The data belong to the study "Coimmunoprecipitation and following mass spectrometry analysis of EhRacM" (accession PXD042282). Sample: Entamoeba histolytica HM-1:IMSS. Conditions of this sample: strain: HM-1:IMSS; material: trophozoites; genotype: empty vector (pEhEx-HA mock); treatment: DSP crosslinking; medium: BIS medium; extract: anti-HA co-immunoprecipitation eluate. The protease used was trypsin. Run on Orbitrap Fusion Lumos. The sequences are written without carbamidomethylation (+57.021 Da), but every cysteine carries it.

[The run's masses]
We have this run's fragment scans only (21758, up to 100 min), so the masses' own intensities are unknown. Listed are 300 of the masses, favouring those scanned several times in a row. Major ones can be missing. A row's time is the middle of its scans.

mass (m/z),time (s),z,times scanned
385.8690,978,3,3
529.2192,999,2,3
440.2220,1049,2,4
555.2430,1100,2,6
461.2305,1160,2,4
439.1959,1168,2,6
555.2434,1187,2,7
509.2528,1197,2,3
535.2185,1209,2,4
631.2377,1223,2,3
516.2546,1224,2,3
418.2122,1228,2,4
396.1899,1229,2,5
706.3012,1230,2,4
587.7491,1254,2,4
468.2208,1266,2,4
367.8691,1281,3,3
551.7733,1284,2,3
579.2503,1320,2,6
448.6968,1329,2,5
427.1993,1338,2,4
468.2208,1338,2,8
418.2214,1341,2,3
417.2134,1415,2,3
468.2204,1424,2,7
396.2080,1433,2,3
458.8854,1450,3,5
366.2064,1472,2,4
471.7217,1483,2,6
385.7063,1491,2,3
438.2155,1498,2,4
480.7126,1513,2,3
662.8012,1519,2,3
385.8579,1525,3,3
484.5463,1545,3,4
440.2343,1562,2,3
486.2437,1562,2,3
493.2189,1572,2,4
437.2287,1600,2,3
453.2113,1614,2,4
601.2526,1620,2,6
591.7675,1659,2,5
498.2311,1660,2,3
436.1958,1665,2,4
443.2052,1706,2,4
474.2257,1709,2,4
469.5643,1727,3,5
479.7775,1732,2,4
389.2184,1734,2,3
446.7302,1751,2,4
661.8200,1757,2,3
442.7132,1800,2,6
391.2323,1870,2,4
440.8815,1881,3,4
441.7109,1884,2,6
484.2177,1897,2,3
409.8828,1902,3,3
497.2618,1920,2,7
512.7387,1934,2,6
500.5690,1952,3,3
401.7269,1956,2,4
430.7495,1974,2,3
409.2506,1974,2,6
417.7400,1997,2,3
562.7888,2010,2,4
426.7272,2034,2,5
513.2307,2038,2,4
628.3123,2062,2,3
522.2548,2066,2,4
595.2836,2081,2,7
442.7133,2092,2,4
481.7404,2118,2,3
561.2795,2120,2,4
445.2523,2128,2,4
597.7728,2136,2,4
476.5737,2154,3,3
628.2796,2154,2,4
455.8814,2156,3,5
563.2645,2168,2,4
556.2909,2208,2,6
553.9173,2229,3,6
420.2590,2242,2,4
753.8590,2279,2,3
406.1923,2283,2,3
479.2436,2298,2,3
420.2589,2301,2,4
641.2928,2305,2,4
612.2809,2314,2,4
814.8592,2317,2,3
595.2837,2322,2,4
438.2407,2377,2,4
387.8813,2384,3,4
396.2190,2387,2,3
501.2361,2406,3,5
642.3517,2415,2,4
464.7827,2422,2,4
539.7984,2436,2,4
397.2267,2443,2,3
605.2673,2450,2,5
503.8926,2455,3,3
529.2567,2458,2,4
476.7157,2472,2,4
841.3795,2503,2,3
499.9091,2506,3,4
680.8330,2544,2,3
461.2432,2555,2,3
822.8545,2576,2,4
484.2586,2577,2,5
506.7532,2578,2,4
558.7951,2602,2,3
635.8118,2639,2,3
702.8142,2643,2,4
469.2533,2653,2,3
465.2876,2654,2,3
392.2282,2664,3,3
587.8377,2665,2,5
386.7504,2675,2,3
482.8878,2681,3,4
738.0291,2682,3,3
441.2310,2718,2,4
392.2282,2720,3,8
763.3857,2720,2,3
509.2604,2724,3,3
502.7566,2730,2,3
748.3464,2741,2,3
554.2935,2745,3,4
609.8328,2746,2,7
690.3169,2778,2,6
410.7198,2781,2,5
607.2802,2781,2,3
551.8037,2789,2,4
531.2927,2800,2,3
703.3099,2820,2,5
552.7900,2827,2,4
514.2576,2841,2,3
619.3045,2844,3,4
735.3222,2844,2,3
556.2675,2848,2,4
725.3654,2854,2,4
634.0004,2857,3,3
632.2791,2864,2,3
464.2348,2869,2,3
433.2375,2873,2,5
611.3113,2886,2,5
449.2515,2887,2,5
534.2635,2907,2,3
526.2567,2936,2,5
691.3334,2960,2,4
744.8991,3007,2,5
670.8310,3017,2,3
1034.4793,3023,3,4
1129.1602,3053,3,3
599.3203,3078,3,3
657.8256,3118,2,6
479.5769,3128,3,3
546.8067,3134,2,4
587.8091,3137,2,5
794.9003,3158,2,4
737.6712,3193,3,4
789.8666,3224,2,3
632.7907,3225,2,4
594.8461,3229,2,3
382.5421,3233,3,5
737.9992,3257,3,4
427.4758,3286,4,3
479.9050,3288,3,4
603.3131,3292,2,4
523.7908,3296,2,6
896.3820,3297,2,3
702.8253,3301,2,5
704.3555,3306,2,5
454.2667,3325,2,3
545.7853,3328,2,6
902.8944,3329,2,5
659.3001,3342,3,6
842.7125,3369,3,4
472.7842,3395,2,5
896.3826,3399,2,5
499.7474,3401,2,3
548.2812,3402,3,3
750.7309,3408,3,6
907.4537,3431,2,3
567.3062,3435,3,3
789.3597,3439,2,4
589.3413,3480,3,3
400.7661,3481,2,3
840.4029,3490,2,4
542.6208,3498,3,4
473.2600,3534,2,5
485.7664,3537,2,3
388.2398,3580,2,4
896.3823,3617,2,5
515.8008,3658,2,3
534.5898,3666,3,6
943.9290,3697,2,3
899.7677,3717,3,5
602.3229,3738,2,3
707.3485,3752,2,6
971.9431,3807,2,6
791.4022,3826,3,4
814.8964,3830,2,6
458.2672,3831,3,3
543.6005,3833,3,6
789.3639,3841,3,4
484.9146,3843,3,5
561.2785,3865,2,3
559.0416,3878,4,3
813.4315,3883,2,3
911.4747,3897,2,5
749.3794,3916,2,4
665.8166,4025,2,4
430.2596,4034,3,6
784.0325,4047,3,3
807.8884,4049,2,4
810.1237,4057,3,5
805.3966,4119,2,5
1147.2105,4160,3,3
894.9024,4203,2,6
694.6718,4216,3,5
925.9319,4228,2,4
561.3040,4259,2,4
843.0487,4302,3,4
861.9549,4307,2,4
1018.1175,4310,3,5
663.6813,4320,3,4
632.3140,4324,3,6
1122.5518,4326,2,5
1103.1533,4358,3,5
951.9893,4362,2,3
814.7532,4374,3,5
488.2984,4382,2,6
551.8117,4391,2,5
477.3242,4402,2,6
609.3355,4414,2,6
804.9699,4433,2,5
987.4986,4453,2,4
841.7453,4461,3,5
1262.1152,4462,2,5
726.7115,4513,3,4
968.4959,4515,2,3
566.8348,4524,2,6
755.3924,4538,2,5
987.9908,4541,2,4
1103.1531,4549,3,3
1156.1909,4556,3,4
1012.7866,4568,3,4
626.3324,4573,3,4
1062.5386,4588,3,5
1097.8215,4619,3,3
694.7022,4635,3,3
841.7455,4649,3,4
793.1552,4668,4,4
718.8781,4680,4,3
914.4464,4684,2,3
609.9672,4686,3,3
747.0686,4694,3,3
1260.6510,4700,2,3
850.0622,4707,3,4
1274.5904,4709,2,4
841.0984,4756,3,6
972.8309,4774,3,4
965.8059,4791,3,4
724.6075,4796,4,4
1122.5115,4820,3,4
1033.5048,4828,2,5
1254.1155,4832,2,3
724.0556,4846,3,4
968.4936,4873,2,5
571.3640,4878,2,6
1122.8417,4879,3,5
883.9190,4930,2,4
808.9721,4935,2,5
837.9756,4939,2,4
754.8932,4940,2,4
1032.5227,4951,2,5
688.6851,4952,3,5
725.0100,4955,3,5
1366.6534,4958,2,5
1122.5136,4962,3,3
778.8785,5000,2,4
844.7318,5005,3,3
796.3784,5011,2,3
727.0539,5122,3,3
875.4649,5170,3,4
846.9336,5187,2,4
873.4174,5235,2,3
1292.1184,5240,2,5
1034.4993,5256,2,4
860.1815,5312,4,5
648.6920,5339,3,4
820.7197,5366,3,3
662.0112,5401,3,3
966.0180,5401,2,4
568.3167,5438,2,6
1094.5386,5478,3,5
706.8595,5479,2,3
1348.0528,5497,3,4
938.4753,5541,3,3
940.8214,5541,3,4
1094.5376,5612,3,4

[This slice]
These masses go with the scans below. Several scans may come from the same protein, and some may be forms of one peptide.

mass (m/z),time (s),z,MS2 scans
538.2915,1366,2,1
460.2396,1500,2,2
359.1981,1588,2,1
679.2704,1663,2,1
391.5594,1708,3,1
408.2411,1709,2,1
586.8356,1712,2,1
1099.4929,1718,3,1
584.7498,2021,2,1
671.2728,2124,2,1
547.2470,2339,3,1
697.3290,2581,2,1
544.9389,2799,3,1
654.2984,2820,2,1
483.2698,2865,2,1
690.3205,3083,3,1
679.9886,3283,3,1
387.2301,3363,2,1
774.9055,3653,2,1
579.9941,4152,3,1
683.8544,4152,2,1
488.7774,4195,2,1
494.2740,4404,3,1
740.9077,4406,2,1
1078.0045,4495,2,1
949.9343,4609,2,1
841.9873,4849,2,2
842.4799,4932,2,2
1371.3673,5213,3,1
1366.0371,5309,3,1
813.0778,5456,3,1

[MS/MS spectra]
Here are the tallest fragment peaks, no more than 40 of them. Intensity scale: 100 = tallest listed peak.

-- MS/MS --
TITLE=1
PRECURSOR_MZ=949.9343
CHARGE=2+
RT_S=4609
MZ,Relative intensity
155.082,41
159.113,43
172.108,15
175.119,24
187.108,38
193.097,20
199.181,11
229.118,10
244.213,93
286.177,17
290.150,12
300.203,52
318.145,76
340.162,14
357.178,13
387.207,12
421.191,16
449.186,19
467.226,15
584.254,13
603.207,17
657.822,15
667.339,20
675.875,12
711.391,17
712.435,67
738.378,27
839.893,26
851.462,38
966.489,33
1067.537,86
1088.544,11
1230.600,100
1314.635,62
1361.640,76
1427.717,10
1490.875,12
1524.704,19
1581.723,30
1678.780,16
Fragment assignments: 175.119 (y1); 467.226 (y3); 667.339 (y5); 738.378 (y6); 851.462 (y7); 966.489 (y8); 1067.537 (y9); 1230.600 (y10); 1361.640 (y11); 1524.704 (y12); 1581.723 (y13); 1678.780 (y14); 839.893 (y14 2+); 318.145 (b3); 193.097 (a2); 290.150 (a3); 155.082 (int(PG)); 229.118 (int(DL)); 449.186 (int(PGYM))
Likeliest peptide: GYPGYMYTDLASIYER
Match probability: 0.99

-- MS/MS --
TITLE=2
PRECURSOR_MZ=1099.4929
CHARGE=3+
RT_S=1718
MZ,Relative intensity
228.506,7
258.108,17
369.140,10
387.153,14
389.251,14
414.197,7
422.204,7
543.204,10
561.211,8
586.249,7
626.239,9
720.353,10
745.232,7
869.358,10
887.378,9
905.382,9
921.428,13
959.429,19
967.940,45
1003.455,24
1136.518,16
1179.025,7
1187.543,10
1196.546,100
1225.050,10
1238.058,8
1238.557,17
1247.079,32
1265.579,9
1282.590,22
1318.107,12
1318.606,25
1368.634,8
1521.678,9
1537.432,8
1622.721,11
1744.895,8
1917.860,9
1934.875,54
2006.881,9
Fragment assignments: 389.251 (y3); 720.353 (y6); 921.428 (y8); 1136.518 (y10); 1521.678 (y13); 1622.721 (y14); 1934.875 (y17); 967.940 (y17 2+); 1003.455 (y18 2+); 1196.546 (y22 2+); 1247.079 (y23 2+); 1282.590 (y24 2+); 1318.107 (y25 2+); 1368.634 (y26 2+); 561.211 (b5); 905.382 (b9); 1917.860 (y17-NH3); 959.429 (y17-NH3 2+); 1187.543 (y22-H2O 2+); 1238.058 (y23-H2O 2+); 1238.557 (y23-NH3 2+); 543.204 (b5-H2O); 887.378 (b9-H2O); 258.108 (int(QE)); 369.140 (int(QEE-H2O)); 387.153 (int(QEE)); 414.197 (int(PSQT)); 1318.606 (y25 2+ M+1)
Likeliest peptide: SSQEETAATPSTTAPSQTQQESQSNSEDNKK
Match probability: 0.90

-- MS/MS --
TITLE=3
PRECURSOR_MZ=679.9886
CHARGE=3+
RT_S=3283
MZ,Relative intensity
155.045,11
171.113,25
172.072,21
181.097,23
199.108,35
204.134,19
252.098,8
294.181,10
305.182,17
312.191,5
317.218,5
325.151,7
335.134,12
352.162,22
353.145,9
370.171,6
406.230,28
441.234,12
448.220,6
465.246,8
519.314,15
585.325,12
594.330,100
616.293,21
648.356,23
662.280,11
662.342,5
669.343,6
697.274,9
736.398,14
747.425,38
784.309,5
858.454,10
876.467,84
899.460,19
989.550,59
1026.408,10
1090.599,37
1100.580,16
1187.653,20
Fragment assignments: 204.134 (y2); 317.218 (y3); 736.398 (y7); 899.460 (y8); 697.274 (b6); 784.309 (b7); 1026.408 (b9); 662.342 (y12-H2O 2+)
Likeliest peptide: EDHSEVSNQLYANYAIGK
Match probability: 0.90
Probably co-isolated: GNPTIEVEITTGK (2+, m/z 679.86): 172.072 (b2); 305.182 (y3); 370.171 (b4); 406.230 (y4); 519.314 (y5); 648.356 (y6); 747.425 (y7); 876.467 (y8); 989.550 (y9); 1090.599 (y10); 1187.653 (y11)

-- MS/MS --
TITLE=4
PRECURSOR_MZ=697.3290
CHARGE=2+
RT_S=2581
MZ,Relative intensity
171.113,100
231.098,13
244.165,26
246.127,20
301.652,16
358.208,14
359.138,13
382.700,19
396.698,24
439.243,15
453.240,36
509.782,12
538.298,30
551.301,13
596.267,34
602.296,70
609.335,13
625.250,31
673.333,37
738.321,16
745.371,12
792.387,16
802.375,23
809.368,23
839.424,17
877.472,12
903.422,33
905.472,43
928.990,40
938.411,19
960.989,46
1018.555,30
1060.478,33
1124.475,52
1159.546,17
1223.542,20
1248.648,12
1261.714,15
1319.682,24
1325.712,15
Fragment assignments: 625.250 (y5); 809.368 (y7); 938.411 (y8); 1124.475 (y10); 1223.542 (y11); 171.113 (b2); 745.371 (y7-CH4SO); 1060.478 (y10-CH4SO); 1159.546 (y11-CH4SO)
Likeliest peptide: AVVGEEALSM(ox)EDK
Match probability: 0.99

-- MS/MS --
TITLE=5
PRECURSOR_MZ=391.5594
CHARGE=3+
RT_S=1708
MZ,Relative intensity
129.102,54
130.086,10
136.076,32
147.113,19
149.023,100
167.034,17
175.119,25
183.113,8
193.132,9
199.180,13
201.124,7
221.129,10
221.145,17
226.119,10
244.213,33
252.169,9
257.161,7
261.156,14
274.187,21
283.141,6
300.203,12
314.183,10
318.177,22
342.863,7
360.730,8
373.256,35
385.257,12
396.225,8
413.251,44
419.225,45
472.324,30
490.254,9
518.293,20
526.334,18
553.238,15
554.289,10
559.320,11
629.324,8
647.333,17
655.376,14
Fragment assignments: 147.113 (y1); 261.156 (y2); 318.177 (y3); 419.225 (y4); 518.293 (y5); 647.333 (y6); 314.183 (b3); 413.251 (b4); 526.334 (b5); 655.376 (b6); 129.102 (y1-H2O); 130.086 (y1-NH3); 629.324 (y6-H2O); 396.225 (b4-NH3); 385.257 (a4)
Likeliest peptide: KGQVLEVTGNK
Match probability: 0.99

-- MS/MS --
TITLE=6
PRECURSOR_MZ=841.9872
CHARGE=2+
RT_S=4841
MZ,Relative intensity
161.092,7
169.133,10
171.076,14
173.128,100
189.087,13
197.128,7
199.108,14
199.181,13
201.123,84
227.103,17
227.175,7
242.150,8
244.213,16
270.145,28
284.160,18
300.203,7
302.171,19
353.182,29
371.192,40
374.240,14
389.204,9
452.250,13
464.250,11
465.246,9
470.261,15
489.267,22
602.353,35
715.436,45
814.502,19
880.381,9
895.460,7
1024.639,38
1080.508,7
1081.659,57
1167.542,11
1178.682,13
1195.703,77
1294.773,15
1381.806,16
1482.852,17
Fragment assignments: 374.240 (y3); 489.267 (y4); 602.353 (y5); 715.436 (y6); 814.502 (y7); 1024.639 (y9); 1081.659 (y10); 1195.703 (y11); 1294.773 (y12); 1381.806 (y13); 1482.852 (y14); 201.123 (b2); 302.171 (b3); 389.204 (b4); 1178.682 (y11-NH3); 284.160 (b3-H2O); 371.192 (b4-H2O); 470.261 (b5-H2O); 173.128 (a2); 161.092 (int(TS-CO)); 171.076 (int(TS-H2O)); 189.087 (int(TS)); 199.181 (int(IL-CO)); 227.175 (int(IL))
Likeliest peptide: TVTSVNGPLVILDNIK
Match probability: 0.99

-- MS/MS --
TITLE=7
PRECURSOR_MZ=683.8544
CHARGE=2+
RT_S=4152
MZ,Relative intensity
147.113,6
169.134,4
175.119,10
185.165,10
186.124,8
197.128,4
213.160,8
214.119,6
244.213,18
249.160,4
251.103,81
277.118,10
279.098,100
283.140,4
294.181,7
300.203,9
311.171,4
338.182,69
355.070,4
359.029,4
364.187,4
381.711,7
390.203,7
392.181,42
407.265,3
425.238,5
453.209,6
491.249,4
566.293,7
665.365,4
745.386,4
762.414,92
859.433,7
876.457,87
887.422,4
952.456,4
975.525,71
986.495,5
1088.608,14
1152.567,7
Fragment assignments: 175.119 (y1); 338.182 (y2); 453.209 (y3); 566.293 (y4); 665.365 (y5); 762.414 (y6); 381.711 (y6 2+); 876.457 (y7); 975.525 (y8); 1088.608 (y9); 279.098 (b2); 392.181 (b3); 491.249 (b4); 745.386 (y6-NH3); 859.433 (y7-NH3); 251.103 (a2); 364.187 (a3); 169.134 (int(PV-CO)); 185.165 (int(IV-CO)); 186.124 (int(VN-CO)); 197.128 (int(PV)); 213.160 (int(IV)); 214.119 (int(VN)); 311.171 (int(VNP)); 425.238 (int(PVLD))
Likeliest peptide: DYIVNPVLDYR
Match probability: 0.99

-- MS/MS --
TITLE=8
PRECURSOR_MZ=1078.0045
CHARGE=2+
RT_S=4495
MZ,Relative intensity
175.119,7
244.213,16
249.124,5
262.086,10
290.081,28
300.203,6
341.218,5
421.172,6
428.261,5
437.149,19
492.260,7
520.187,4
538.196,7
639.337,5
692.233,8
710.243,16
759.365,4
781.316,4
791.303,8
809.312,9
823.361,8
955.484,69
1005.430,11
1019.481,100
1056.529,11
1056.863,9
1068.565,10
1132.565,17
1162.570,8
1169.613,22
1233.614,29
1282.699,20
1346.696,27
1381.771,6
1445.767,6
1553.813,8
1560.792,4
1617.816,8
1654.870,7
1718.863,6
Fragment assignments: 175.119 (y1); 492.260 (y4); 823.361 (y7); 1019.481 (y9); 1132.565 (y10); 1233.614 (y11); 1346.696 (y12); 1445.767 (y13); 1560.792 (y14); 1617.816 (y15); 1718.863 (y16); 290.081 (b2); 437.149 (b3); 538.196 (b4); 710.243 (b6); 809.312 (b7); 428.261 (y4-CH4SO); 759.365 (y7-CH4SO); 955.484 (y9-CH4SO); 1068.565 (y10-CH4SO); 1169.613 (y11-CH4SO); 1282.699 (y12-CH4SO); 1381.771 (y13-CH4SO); 1553.813 (y15-CH4SO); 1654.870 (y16-CH4SO); 520.187 (b4-H2O); 692.233 (b6-H2O); 791.303 (b7-H2O); 1005.430 (b9-H2O); 262.086 (a2); 781.316 (a7); 249.124 (int(FT)); 421.172 (int(FTGD))
Likeliest peptide: CEFTGDVLTIPVSEDM(ox)LGR
Match probability: 0.99

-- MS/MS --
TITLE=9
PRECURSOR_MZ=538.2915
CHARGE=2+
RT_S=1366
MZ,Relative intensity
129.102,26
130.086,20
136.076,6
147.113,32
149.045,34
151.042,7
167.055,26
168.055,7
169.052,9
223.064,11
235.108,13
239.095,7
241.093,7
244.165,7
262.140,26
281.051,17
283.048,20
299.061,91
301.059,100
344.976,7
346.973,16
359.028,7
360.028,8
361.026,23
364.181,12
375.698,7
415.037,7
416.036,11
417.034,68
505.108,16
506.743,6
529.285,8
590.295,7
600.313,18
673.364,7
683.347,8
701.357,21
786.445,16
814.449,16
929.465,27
Fragment assignments: 147.113 (y1); 262.140 (y2); 600.313 (b5); 701.357 (b6); 814.449 (b7); 929.465 (b8); 129.102 (y1-H2O); 130.086 (y1-NH3); 683.347 (b6-H2O); 673.364 (a6); 786.445 (a7); 529.285 (precursor-H2O 2+)
Likeliest peptide: RISNETLDK
Match probability: 0.99

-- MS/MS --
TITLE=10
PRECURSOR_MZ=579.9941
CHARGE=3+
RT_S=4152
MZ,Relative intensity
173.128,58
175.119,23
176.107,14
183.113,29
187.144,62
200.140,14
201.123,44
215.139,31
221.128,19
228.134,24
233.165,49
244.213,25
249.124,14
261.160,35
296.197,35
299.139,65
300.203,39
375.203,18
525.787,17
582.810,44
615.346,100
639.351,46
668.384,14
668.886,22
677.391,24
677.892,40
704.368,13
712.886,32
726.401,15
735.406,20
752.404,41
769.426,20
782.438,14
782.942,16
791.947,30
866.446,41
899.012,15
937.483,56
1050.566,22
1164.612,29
Fragment assignments: 175.119 (y1); 615.346 (y5); 752.404 (y6); 866.446 (y7); 937.483 (y8); 1050.566 (y9); 525.787 (y9 2+); 1164.612 (y10); 582.810 (y10 2+); 639.351 (y11 2+); 712.886 (y12 2+); 769.426 (y13 2+); 201.123 (b2); 704.368 (y12-NH3 2+); 183.113 (b2-H2O); 296.197 (b3-H2O); 173.128 (a2); 187.144 (int(TL-CO)); 200.140 (int(LN-CO)); 215.139 (int(TL)); 228.134 (int(LN)); 233.165 (int(LF-CO)); 261.160 (int(LF)); 375.203 (int(FLN))
Likeliest peptide: VTLFLNLANHPTIER
Match probability: 0.99

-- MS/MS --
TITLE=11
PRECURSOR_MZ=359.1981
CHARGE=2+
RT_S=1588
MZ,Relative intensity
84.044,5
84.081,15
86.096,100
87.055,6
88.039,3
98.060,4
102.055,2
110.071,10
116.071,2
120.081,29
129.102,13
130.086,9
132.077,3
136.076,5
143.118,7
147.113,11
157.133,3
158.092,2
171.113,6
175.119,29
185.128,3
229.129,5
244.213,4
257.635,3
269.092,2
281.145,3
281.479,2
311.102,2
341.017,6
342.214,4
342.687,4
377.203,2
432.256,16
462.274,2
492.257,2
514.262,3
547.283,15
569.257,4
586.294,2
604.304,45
Fragment assignments: 175.119 (y1); 432.256 (y4); 547.283 (y5); 604.304 (y6); 171.113 (b2); 158.092 (y1-NH3); 586.294 (y6-H2O); 143.118 (a2); 86.096 (imm. L/I); 88.039 (imm. D)
Likeliest peptide: LGDGSIR
Match probability: 0.98

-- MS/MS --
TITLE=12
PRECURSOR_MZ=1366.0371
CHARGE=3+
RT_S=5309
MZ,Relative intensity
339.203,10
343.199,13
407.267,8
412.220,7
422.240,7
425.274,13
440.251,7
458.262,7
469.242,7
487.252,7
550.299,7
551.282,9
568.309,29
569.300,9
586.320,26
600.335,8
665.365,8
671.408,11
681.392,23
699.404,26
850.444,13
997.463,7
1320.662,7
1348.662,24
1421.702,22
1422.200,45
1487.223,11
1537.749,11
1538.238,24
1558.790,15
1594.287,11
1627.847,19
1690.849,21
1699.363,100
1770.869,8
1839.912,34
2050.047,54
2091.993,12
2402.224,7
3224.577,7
Fragment assignments: 665.365 (y5); 850.444 (y7); 1627.847 (y14); 1839.912 (y16); 2050.047 (y18); 1421.702 (y25 2+); 1487.223 (y26 2+); 1537.749 (y27 2+); 1594.287 (y28 2+); 1699.363 (y30 2+); 458.262 (b5); 586.320 (b6); 699.404 (b7); 1690.849 (y30-NH3 2+); 339.203 (b4-H2O); 440.251 (b5-H2O); 568.309 (b6-H2O); 569.300 (b6-NH3); 681.392 (b7-H2O); 671.408 (a7); 343.199 (int(ITQ)); 425.274 (int(PILT)); 1422.200 (y25 2+ M+1); 1538.238 (y27 2+ M+1)
Likeliest peptide: VGSITQIPILTMPNDDITHPIPDLTGYITEGQIYVDR
Match probability: 0.90

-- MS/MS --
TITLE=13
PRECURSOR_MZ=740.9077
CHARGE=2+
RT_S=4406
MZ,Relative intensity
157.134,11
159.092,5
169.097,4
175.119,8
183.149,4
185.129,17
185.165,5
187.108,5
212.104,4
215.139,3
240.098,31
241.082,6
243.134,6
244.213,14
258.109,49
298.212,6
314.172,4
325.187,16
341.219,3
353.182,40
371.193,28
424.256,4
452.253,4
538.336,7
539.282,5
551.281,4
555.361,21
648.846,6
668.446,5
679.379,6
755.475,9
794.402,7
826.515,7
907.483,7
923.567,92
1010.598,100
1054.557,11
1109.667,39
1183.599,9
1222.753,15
Fragment assignments: 551.281 (y4); 679.379 (y5); 794.402 (y6); 907.483 (y7); 1054.557 (y8); 1183.599 (y9); 648.846 (y10 2+); 185.129 (b2); 298.212 (b3); 157.134 (a2)
Likeliest peptide: LALEFLDKFEQK
Match probability: 0.90
Probably co-isolated: EQLVSPASLPGLIR (2+, m/z 740.43): 175.119 (y1); 258.109 (b2); 371.193 (b3); 555.361 (y5); 668.446 (y6); 755.475 (y7); 826.515 (y8); 923.567 (y9); 1010.598 (y10); 1109.667 (y11); 1222.753 (y12)

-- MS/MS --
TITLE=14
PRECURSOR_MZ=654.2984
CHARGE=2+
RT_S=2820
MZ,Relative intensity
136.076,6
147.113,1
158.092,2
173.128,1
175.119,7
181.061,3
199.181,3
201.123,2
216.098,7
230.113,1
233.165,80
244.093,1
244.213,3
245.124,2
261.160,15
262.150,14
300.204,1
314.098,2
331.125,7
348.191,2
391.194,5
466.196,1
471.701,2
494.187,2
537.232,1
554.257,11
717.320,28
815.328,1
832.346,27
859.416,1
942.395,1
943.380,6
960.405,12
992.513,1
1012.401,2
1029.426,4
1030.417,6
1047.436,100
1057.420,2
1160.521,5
Fragment assignments: 175.119 (y1); 262.150 (y2); 391.194 (y3); 554.257 (y4); 717.320 (y5); 832.346 (y6); 960.405 (y7); 1047.436 (y8); 1160.521 (y9); 261.160 (b2); 348.191 (b3); 158.092 (y1-NH3); 245.124 (y2-NH3); 537.232 (y4-NH3); 815.328 (y6-NH3); 942.395 (y7-H2O); 943.380 (y7-NH3); 471.701 (y7-H2O 2+); 1030.417 (y8-NH3); 1029.426 (b8-NH3); 233.165 (a2); 173.128 (int(IS-CO)); 201.123 (int(IS)); 216.098 (int(SQ)); 244.093 (int(QD)); 331.125 (int(SQD)); 494.187 (int(SQDY)); 136.076 (imm. Y)
Likeliest peptide: FISQDYYESR
Match probability: 0.99

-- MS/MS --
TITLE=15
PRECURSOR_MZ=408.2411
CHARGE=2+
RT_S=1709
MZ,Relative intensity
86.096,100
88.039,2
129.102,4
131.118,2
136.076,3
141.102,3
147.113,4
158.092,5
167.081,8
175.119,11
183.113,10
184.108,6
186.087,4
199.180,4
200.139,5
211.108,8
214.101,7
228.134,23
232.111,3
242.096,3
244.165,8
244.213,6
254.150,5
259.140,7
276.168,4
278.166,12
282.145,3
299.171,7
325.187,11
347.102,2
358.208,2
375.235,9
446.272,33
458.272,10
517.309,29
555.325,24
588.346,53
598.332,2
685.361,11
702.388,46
Fragment assignments: 175.119 (y1); 276.168 (y2); 375.235 (y3); 446.272 (y4); 517.309 (y5); 588.346 (y6); 702.388 (y7); 228.134 (b2); 299.171 (b3); 158.092 (y1-NH3); 259.140 (y2-NH3); 358.208 (y3-NH3); 685.361 (y7-NH3); 211.108 (b2-NH3); 282.145 (b3-NH3); 200.139 (a2); 186.087 (int(NA)); 86.096 (imm. L/I)
Likeliest peptide: INAAAVTR
Match probability: 0.99

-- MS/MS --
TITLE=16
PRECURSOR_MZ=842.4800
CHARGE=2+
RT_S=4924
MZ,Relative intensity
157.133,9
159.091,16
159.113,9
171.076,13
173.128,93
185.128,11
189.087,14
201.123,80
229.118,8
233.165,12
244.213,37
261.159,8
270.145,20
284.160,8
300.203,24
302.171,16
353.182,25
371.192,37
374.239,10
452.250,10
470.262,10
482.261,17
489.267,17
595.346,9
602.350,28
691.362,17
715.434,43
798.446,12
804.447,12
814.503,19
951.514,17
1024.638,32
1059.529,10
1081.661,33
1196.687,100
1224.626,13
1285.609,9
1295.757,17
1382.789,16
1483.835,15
Relative to scan 6, this peptide measures about 0.99 Da heavier. Recurring here: that scan's b3, y3, y4, y5, y6, y7, y9 and y10. Shifted by that mass: that scan's y11 to 1196.687, y12 to 1295.757, y13 to 1382.789, y14 to 1483.835.
Fragment assignments: 374.239 (y3); 489.267 (y4); 602.350 (y5); 715.434 (y6); 814.503 (y7); 1024.638 (y9); 1081.661 (y10); 1196.687 (y11); 1295.757 (y12); 1382.789 (y13); 1483.835 (y14); 201.123 (b2); 302.171 (b3); 284.160 (b3-H2O); 371.192 (b4-H2O); 470.262 (b5-H2O); 951.514 (b10-H2O); 173.128 (a2); 171.076 (int(TS-H2O)); 189.087 (int(TS)); 229.118 (int(LD))
Likeliest peptide: TVTSVN(deam)GPLVILDNIK
Match probability: 0.99

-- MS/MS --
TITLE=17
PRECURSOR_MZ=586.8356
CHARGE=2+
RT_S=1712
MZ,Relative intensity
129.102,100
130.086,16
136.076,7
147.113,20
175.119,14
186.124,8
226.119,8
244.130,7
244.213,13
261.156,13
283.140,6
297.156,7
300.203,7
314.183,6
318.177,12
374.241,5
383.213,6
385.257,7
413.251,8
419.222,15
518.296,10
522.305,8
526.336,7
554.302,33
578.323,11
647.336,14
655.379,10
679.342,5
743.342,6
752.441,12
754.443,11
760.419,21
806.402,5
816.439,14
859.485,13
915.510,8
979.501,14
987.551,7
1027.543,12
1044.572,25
The same neutral mass as scan 5, at another charge and at about the same time. Shared peaks include that scan's b5, b6, y1, y2, y3, y4, y5 and y6.
Fragment assignments: 147.113 (y1); 261.156 (y2); 318.177 (y3); 419.222 (y4); 518.296 (y5); 647.336 (y6); 760.419 (y7); 859.485 (y8); 987.551 (y9); 1044.572 (y10); 186.124 (b2); 314.183 (b3); 413.251 (b4); 526.336 (b5); 655.379 (b6); 754.443 (b7); 129.102 (y1-H2O); 130.086 (y1-NH3); 244.130 (y2-NH3); 1027.543 (y10-NH3); 297.156 (b3-NH3); 385.257 (a4); 578.323 (precursor-NH3 2+)
Likeliest peptide: KGQVLEVTGNK
Match probability: 0.99

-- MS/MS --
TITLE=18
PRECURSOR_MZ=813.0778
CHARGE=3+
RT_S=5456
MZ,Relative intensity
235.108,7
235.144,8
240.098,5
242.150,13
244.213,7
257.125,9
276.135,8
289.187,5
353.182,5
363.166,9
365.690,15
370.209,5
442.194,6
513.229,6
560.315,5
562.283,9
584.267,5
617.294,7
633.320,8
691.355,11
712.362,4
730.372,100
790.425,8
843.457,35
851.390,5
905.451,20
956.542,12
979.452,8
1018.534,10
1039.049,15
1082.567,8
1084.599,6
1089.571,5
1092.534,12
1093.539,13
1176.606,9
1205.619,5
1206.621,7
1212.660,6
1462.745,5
Fragment assignments: 560.315 (y5); 691.355 (y6); 790.425 (y7); 905.451 (y8); 1018.534 (y9); 1089.571 (y10); 1176.606 (y11); 235.144 (a2)
Likeliest peptide: VYPEEMIQTGISAIDVMNSIAR
Match probability: 0.90

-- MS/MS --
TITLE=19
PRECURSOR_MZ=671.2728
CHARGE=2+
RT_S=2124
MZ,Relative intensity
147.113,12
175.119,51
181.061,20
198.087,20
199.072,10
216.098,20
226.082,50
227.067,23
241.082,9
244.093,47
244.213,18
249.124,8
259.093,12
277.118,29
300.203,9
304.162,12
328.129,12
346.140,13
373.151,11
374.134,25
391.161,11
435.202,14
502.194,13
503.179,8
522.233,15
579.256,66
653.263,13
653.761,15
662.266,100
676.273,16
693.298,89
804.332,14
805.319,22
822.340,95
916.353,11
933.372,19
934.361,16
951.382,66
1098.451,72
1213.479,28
Fragment assignments: 175.119 (y1); 304.162 (y2); 435.202 (y3); 522.233 (y4); 579.256 (y5); 693.298 (y6); 822.340 (y7); 951.382 (y8); 1098.451 (y9); 1213.479 (y10); 244.093 (b2); 391.161 (b3); 676.273 (y6-NH3); 804.332 (y7-H2O); 805.319 (y7-NH3); 933.372 (y8-H2O); 934.361 (y8-NH3); 226.082 (b2-H2O); 227.067 (b2-NH3); 373.151 (b3-H2O); 374.134 (b3-NH3); 502.194 (b4-H2O); 503.179 (b4-NH3); 216.098 (a2); 662.266 (precursor-H2O 2+); 241.082 (int(EE-H2O)); 249.124 (int(FE-CO)); 259.093 (int(EE)); 277.118 (int(FE))
Likeliest peptide: QDFEENGSMER
Match probability: 0.99

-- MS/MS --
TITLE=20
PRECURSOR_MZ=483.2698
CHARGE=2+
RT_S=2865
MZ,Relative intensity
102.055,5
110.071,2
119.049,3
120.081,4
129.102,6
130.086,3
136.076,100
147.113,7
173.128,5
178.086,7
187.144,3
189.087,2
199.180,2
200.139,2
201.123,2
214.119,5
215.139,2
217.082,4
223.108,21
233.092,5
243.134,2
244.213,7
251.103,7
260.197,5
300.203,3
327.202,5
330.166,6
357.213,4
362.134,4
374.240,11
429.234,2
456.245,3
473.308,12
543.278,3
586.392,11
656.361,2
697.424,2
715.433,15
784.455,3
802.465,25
Fragment assignments: 147.113 (y1); 260.197 (y2); 374.240 (y3); 473.308 (y4); 586.392 (y5); 715.433 (y6); 802.465 (y7); 251.103 (b2); 129.102 (y1-H2O); 130.086 (y1-NH3); 357.213 (y3-NH3); 697.424 (y6-H2O); 784.455 (y7-H2O); 233.092 (b2-H2O); 362.134 (b3-H2O); 223.108 (a2); 189.087 (int(SE-CO)); 214.119 (int(VN)); 215.139 (int(EI-CO)); 217.082 (int(SE)); 243.134 (int(EI)); 327.202 (int(IVN)); 330.166 (int(SEI)); 429.234 (int(SEIV)); 456.245 (int(EIVN)); 102.055 (imm. E); 136.076 (imm. Y)
Likeliest peptide: YSEIVNIK
Match probability: 0.99

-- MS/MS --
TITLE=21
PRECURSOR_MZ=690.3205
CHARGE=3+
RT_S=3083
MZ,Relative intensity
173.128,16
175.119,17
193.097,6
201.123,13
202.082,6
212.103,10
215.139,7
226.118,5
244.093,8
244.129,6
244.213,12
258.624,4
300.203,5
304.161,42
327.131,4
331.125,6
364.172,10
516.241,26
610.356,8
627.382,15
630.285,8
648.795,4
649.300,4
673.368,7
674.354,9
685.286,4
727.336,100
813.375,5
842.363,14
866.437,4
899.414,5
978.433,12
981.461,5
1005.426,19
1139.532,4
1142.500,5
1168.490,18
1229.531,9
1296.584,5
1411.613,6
Fragment assignments: 175.119 (y1); 304.161 (y2); 516.241 (y4); 258.624 (y4 2+); 630.285 (y5); 727.336 (y6); 364.172 (y6 2+); 842.363 (y7); 1005.426 (y8); 1168.490 (y9); 1296.584 (y10); 648.795 (y10 2+); 1411.613 (y11); 813.375 (y13 2+); 978.433 (y16 2+); 201.123 (b2); 173.128 (a2); 202.082 (int(SN)); 212.103 (int(PN)); 215.139 (int(TL)); 244.093 (int(NE)); 244.129 (int(DK)); 327.131 (int(YY)); 331.125 (int(SNE)); 649.300 (y10 2+ M+1)
Likeliest peptide: ISNETLDKYYDPNPDER
Match probability: 0.99

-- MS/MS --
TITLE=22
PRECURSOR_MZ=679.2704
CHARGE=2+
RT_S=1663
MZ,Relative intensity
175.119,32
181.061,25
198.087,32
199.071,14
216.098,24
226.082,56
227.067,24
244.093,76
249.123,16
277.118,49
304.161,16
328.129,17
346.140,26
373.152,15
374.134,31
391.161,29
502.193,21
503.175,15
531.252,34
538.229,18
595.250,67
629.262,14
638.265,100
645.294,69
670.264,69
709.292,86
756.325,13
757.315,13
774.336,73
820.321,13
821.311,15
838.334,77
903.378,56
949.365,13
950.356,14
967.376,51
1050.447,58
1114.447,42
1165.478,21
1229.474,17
Against scan 19, this peptide measures about 16.00 Da heavier. The peaks in common include that scan's b2, b3, y1 and y2. Shifted by that mass: scan 19's y4 to 538.229, y5 to 595.250, y6 to 709.292, y7 to 838.334, y8 to 967.376.
Fragment assignments: 175.119 (y1); 304.161 (y2); 538.229 (y4); 595.250 (y5); 709.292 (y6); 838.334 (y7); 967.376 (y8); 1114.447 (y9); 1229.474 (y10); 244.093 (b2); 391.161 (b3); 531.252 (y5-CH4SO); 645.294 (y6-CH4SO); 774.336 (y7-CH4SO); 821.311 (y7-NH3); 903.378 (y8-CH4SO); 949.365 (y8-H2O); 950.356 (y8-NH3); 1050.447 (y9-CH4SO); 1165.478 (y10-CH4SO); 226.082 (b2-H2O); 227.067 (b2-NH3); 373.152 (b3-H2O); 374.134 (b3-NH3); 502.193 (b4-H2O); 503.175 (b4-NH3); 216.098 (a2); 670.264 (precursor-H2O 2+); 249.123 (int(FE-CO)); 277.118 (int(FE))
Likeliest peptide: QDFEENGSM(ox)ER
Match probability: 0.99

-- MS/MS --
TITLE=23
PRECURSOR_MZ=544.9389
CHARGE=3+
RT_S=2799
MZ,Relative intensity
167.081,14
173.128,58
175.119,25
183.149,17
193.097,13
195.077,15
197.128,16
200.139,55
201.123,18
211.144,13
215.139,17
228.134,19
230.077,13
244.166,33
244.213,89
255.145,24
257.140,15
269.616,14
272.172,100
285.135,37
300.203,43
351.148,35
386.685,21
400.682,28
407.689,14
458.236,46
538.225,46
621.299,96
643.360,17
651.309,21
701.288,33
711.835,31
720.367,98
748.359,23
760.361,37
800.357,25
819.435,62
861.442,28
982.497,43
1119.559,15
Fragment assignments: 175.119 (y1); 272.172 (y2); 458.236 (y4); 621.299 (y5); 720.367 (y6); 819.435 (y7); 982.497 (y8); 1119.559 (y9); 711.835 (y12 2+); 760.361 (y13 2+); 211.144 (b2); 651.309 (b6); 407.689 (b7 2+); 255.145 (y2-NH3); 183.149 (a2); 538.225 (int(PSSEH)); 701.288 (int(PSSEHY))
Likeliest peptide: LPSSEHYVVYGEPR
Match probability: 0.99

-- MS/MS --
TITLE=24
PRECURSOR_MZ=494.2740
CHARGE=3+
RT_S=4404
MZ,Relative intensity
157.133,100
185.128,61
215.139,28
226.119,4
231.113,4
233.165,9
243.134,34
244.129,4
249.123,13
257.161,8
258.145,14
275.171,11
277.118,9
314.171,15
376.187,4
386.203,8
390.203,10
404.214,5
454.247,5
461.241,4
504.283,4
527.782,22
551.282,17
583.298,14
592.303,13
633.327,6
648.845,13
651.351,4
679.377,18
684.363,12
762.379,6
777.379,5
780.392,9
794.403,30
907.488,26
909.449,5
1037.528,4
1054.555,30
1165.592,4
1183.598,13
The same neutral mass as scan 13, in a different charge state and at about the same time. Recurring here: that scan's b2, y4, y5, y6, y7, y8, y9 and y10 2+.
Fragment assignments: 275.171 (y2); 404.214 (y3); 551.282 (y4); 679.377 (y5); 794.403 (y6); 907.488 (y7); 454.247 (y7 2+); 1054.555 (y8); 527.782 (y8 2+); 1183.598 (y9); 592.303 (y9 2+); 648.845 (y10 2+); 684.363 (y11 2+); 185.128 (b2); 257.161 (y2-H2O); 258.145 (y2-NH3); 386.203 (y3-H2O); 777.379 (y6-NH3); 1037.528 (y8-NH3); 1165.592 (y9-H2O); 583.298 (y9-H2O 2+); 157.133 (a2); 215.139 (int(LE-CO)); 243.134 (int(LE)); 244.129 (int(DK)); 249.123 (int(EF-CO)); 277.118 (int(EF)); 314.171 (int(ALE)); 376.187 (int(FLD)); 390.203 (int(LEF)); 461.241 (int(ALEF)); 504.283 (int(FLDK))
Likeliest peptide: LALEFLDKFEQK
Match probability: 0.99

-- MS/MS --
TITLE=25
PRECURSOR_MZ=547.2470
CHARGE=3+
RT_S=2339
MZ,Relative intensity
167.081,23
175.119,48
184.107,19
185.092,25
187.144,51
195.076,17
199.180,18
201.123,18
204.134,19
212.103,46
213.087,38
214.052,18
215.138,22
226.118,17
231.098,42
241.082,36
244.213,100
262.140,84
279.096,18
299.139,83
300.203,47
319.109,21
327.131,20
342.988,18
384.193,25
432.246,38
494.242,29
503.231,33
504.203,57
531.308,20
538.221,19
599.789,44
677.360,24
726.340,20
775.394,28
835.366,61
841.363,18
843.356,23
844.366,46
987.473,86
Fragment assignments: 262.140 (y2); 775.394 (y6); 987.473 (y8); 494.242 (y8 2+); 599.789 (y10 2+); 327.131 (b2); 299.139 (a2); 726.340 (int(PDERID))
Likeliest peptide: YYDPNPDERIDDK
Match probability: 0.90

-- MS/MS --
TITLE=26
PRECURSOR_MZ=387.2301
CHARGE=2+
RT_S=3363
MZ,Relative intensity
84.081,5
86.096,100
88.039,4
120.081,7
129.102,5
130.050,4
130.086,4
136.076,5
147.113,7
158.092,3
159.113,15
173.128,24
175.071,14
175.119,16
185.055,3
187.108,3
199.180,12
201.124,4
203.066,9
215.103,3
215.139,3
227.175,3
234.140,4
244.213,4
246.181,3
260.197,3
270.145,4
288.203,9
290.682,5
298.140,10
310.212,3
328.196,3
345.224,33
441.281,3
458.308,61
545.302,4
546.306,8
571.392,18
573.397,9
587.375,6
Fragment assignments: 175.119 (y1); 288.203 (y2); 345.224 (y3); 458.308 (y4); 571.392 (y5); 203.066 (b2); 158.092 (y1-NH3); 328.196 (y3-NH3); 441.281 (y4-NH3); 185.055 (b2-H2O); 298.140 (b3-H2O); 88.039 (a1); 175.071 (a2); 173.128 (int(SI-CO)); 199.180 (int(IL-CO)); 201.124 (int(SI)); 227.175 (int(IL)); 86.096 (imm. L/I)
Likeliest peptide: DSILGLR
Match probability: 0.99

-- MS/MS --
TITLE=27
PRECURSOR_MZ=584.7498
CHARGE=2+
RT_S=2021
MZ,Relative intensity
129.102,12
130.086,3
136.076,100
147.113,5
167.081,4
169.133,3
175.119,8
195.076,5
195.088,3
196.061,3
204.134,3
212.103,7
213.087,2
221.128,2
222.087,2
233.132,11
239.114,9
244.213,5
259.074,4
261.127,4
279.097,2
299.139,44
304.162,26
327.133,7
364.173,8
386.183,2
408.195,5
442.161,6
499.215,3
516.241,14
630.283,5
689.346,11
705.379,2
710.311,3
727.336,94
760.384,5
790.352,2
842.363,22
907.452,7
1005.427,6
Relative to scan 25, the neutral mass is about 471.23 Da lighter. Shared peaks include scan 25's b2. Moved by the same mass, divided by the ion's charge: that scan's y6 to 304.162 (y2 here), y8 to 516.241 (y4 here), y10 2+ to 364.173 (y6 2+ here).
Fragment assignments: 175.119 (y1); 304.162 (y2); 516.241 (y4); 630.283 (y5); 727.336 (y6); 364.173 (y6 2+); 842.363 (y7); 1005.427 (y8); 327.133 (b2); 442.161 (b3); 499.215 (y4-NH3); 710.311 (y6-NH3); 299.139 (a2); 212.103 (int(PN)); 213.087 (int(DP)); 279.097 (int(YD)); 136.076 (imm. Y)
Likeliest peptide: YYDPNPDER
Match probability: 0.99

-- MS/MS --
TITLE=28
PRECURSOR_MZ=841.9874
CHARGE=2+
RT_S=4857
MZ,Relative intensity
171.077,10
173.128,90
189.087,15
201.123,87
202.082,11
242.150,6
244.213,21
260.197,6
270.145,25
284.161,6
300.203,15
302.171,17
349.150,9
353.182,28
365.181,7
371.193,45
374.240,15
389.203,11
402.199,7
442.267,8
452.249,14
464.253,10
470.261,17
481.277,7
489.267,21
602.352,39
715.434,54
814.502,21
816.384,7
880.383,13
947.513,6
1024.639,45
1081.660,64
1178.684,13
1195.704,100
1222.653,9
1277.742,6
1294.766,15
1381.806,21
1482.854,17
Same precursor as scan 6 and at about the same time. Recurring here: scan 6's y6, y7, y9, y10, y11, y12, y13 and y14.
Fragment assignments: 260.197 (y2); 374.240 (y3); 489.267 (y4); 602.352 (y5); 715.434 (y6); 814.502 (y7); 1024.639 (y9); 1081.660 (y10); 1195.704 (y11); 1294.766 (y12); 1381.806 (y13); 1482.854 (y14); 201.123 (b2); 302.171 (b3); 389.203 (b4); 1178.684 (y11-NH3); 1277.742 (y12-NH3); 284.161 (b3-H2O); 371.193 (b4-H2O); 470.261 (b5-H2O); 173.128 (a2); 171.077 (int(TS-H2O)); 189.087 (int(TS)); 402.199 (int(TSVN))
Likeliest peptide: TVTSVNGPLVILDNIK
Match probability: 0.99

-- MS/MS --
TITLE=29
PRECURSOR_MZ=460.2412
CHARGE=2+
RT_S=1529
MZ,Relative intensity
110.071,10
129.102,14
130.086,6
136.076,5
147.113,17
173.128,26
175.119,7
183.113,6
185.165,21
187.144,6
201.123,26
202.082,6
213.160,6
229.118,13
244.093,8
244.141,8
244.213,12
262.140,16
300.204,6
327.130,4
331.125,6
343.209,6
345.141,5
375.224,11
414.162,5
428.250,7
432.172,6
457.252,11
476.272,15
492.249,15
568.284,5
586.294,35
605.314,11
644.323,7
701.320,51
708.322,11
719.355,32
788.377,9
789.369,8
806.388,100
Compared with scan 21, the neutral mass is about 1149.47 Da lighter. The peaks in common include that scan's b2. Moved by the same mass: scan 21's y10 to 147.113 (y1 here), y11 to 262.140 (y2 here).
Fragment assignments: 147.113 (y1); 262.140 (y2); 375.224 (y3); 476.272 (y4); 605.314 (y5); 719.355 (y6); 806.388 (y7); 201.123 (b2); 129.102 (y1-H2O); 130.086 (y1-NH3); 788.377 (y7-H2O); 789.369 (y7-NH3); 183.113 (b2-H2O); 173.128 (a2); 202.082 (int(SN)); 229.118 (int(LD)); 244.093 (int(NE)); 327.130 (int(NET-H2O)); 331.125 (int(SNE)); 345.141 (int(NET)); 432.172 (int(SNET))
Likeliest peptide: ISNETLDK
Match probability: 0.99

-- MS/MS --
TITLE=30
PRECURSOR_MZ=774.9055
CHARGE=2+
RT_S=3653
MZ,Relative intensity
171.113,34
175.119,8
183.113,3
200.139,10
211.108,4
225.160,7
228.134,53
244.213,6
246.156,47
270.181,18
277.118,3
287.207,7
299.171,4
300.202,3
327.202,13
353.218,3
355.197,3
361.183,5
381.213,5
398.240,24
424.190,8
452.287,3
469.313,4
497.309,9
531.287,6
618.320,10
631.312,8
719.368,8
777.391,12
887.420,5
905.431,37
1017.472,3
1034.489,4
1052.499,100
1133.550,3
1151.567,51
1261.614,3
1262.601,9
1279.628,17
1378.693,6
Fragment assignments: 175.119 (y1); 246.156 (y2); 361.183 (y3); 531.287 (y5); 618.320 (y6); 719.368 (y7); 905.431 (y9); 1052.499 (y10); 1151.567 (y11); 1279.628 (y12); 1378.693 (y13); 171.113 (b2); 270.181 (b3); 398.240 (b4); 497.309 (b5); 887.420 (y9-H2O); 1034.489 (y10-H2O); 1133.550 (y11-H2O); 1261.614 (y12-H2O); 1262.601 (y12-NH3); 631.312 (y12-H2O 2+); 381.213 (b4-NH3); 469.313 (a5); 200.139 (int(VQ-CO)); 228.134 (int(VQ)); 277.118 (int(FE)); 327.202 (int(VVQ))
Likeliest peptide: AVVQVFEGTSGIDAR
Match probability: 0.99

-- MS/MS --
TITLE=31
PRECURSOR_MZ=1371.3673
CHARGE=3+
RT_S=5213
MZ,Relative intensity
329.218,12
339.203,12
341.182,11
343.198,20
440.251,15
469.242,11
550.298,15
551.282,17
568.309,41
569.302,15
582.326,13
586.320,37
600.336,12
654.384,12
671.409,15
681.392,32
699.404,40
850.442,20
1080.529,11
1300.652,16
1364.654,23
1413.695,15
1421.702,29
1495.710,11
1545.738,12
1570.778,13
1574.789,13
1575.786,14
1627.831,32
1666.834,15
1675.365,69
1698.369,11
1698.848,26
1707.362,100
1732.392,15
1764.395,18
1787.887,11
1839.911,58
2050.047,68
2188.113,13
Against scan 12, this peptide measures about 15.99 Da heavier. Shared peaks include scan 12's b6, b7, y7, y14, y16, y18 and y25 2+. Shifted by that mass, divided by the ion's charge: that scan's y27 2+ to 1545.738, y30 2+ to 1707.362.
Fragment assignments: 850.442 (y7); 1080.529 (y9); 1413.695 (y12); 1627.831 (y14); 1839.911 (y16); 2050.047 (y18); 1421.702 (y25 2+); 1545.738 (y27 2+); 1707.362 (y30 2+); 586.320 (b6); 699.404 (b7); 1364.654 (y24-NH3 2+); 1698.848 (y30-NH3 2+); 339.203 (b4-H2O); 440.251 (b5-H2O); 568.309 (b6-H2O); 681.392 (b7-H2O); 671.409 (a7); 343.198 (int(ITQ))
Likeliest peptide: VGSITQIPILTM(ox)PNDDITHPIPDLTGYITEGQIYVDR
Match probability: 0.90

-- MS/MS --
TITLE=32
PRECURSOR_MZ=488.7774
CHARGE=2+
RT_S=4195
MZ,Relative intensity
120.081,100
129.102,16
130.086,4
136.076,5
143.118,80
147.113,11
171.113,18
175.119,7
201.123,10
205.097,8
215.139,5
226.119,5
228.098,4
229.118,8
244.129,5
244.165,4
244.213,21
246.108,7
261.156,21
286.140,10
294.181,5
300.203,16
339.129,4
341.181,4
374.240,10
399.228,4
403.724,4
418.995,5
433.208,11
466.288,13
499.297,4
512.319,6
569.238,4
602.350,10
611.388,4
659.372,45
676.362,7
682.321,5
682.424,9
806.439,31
Fragment assignments: 147.113 (y1); 261.156 (y2); 374.240 (y3); 602.350 (y5); 659.372 (y6); 806.439 (y7); 403.724 (y7 2+); 171.113 (b2); 129.102 (y1-H2O); 130.086 (y1-NH3); 244.129 (y2-NH3); 143.118 (a2); 201.123 (int(LD-CO)); 205.097 (int(FG)); 229.118 (int(LD)); 286.140 (int(GLD)); 433.208 (int(FGLD)); 120.081 (imm. F)
Likeliest peptide: GLFGLDINK
Match probability: 0.99

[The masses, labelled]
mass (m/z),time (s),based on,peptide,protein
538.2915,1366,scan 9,RISNETLDK,Vacuolar proton pump subunit B (A0A8U0WP39)
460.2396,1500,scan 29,ISNETLDK,Vacuolar proton pump subunit B (A0A8U0WP39)
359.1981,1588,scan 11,LGDGSIR,Vacuolar proton pump subunit B (A0A8U0WP39)
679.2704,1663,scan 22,QDFEENGSM(ox)ER,Vacuolar proton pump subunit B (A0A8U0WP39)
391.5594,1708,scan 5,KGQVLEVTGNK,Vacuolar proton pump subunit B (A0A8U0WP39)
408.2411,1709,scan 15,INAAAVTR,Vacuolar proton pump subunit B (A0A8U0WP39)
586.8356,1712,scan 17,KGQVLEVTGNK,Vacuolar proton pump subunit B (A0A8U0WP39)
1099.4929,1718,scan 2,SSQEETAATPSTTAPSQTQQESQSNSEDNKK,small monomeric GTPase (C4MAI1)
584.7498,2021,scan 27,YYDPNPDER,Vacuolar proton pump subunit B (A0A8U0WP39)
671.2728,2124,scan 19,QDFEENGSMER,Vacuolar proton pump subunit B (A0A8U0WP39)
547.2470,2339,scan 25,YYDPNPDERIDDK,Vacuolar proton pump subunit B (A0A8U0WP39)
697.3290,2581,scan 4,AVVGEEALSM(ox)EDK,Vacuolar proton pump subunit B (A0A8U0WP39)
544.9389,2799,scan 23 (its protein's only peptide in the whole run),LPSSEHYVVYGEPR,"Eukaryotic translation initiation factor 4 gamma, putative (C4LTB2) (rests on one peptide)"
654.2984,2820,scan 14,FISQDYYESR,Vacuolar proton pump subunit B (A0A8U0WP39)
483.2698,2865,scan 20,YSEIVNIK,Vacuolar proton pump subunit B (A0A8U0WP39)
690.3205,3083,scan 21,ISNETLDKYYDPNPDER,Vacuolar proton pump subunit B (A0A8U0WP39)
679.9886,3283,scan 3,EDHSEVSNQLYANYAIGK,Vacuolar proton pump subunit B (A0A8U0WP39)
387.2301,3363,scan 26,DSILGLR,small monomeric GTPase (C4MAI1)
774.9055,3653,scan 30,AVVQVFEGTSGIDAR,Vacuolar proton pump subunit B (A0A8U0WP39)
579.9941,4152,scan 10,VTLFLNLANHPTIER,Vacuolar proton pump subunit B (A0A8U0WP39)
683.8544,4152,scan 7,DYIVNPVLDYR,Vacuolar proton pump subunit B (A0A8U0WP39)
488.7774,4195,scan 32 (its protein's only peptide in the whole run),GLFGLDINK,UDP-N-acetylglucosamine--dolichyl-phosphate N-acetylglucosaminephosphotransferase (C4M1Q8) (rests on one peptide)
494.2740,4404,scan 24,LALEFLDKFEQK,Vacuolar proton pump subunit B (A0A8U0WP39)
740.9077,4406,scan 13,LALEFLDKFEQK,Vacuolar proton pump subunit B (A0A8U0WP39)
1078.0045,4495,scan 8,CEFTGDVLTIPVSEDM(ox)LGR,Vacuolar proton pump subunit B (A0A8U0WP39)
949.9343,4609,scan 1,GYPGYMYTDLASIYER,Vacuolar proton pump subunit B (A0A8U0WP39)
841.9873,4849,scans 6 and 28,TVTSVNGPLVILDNIK,Vacuolar proton pump subunit B (A0A8U0WP39)
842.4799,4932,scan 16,TVTSVN(deam)GPLVILDNIK,Vacuolar proton pump subunit B (A0A8U0WP39)
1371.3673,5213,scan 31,VGSITQIPILTM(ox)PNDDITHPIPDLTGYITEGQIYVDR,Vacuolar proton pump subunit B (A0A8U0WP39)
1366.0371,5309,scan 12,VGSITQIPILTMPNDDITHPIPDLTGYITEGQIYVDR,Vacuolar proton pump subunit B (A0A8U0WP39)
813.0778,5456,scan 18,VYPEEMIQTGISAIDVMNSIAR,Vacuolar proton pump subunit B (A0A8U0WP39)

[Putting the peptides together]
- Scans 1, 3, 4, 5, 6, 7, 8, 9, 10, 11, 12, 13, 14, 15, 16, 17, 18, 19, 20, 21, 22, 24, 25, 27, 28, 29, 30 and 31: 22 peptides of Vacuolar proton pump subunit B (EHI_189850, A0A8U0WP39). These scans cover residues 6-40, 44-84, 88-106, 140-161, 223-248, 299-314, 322-358, 390-407, 414-448 and 471-492 of its 496 residues.
- Scans 2 and 26: 2 peptides of small monomeric GTPase (EHI_196530, C4MAI1). These scans cover residues 100-106 and 169-199 of its 212 residues.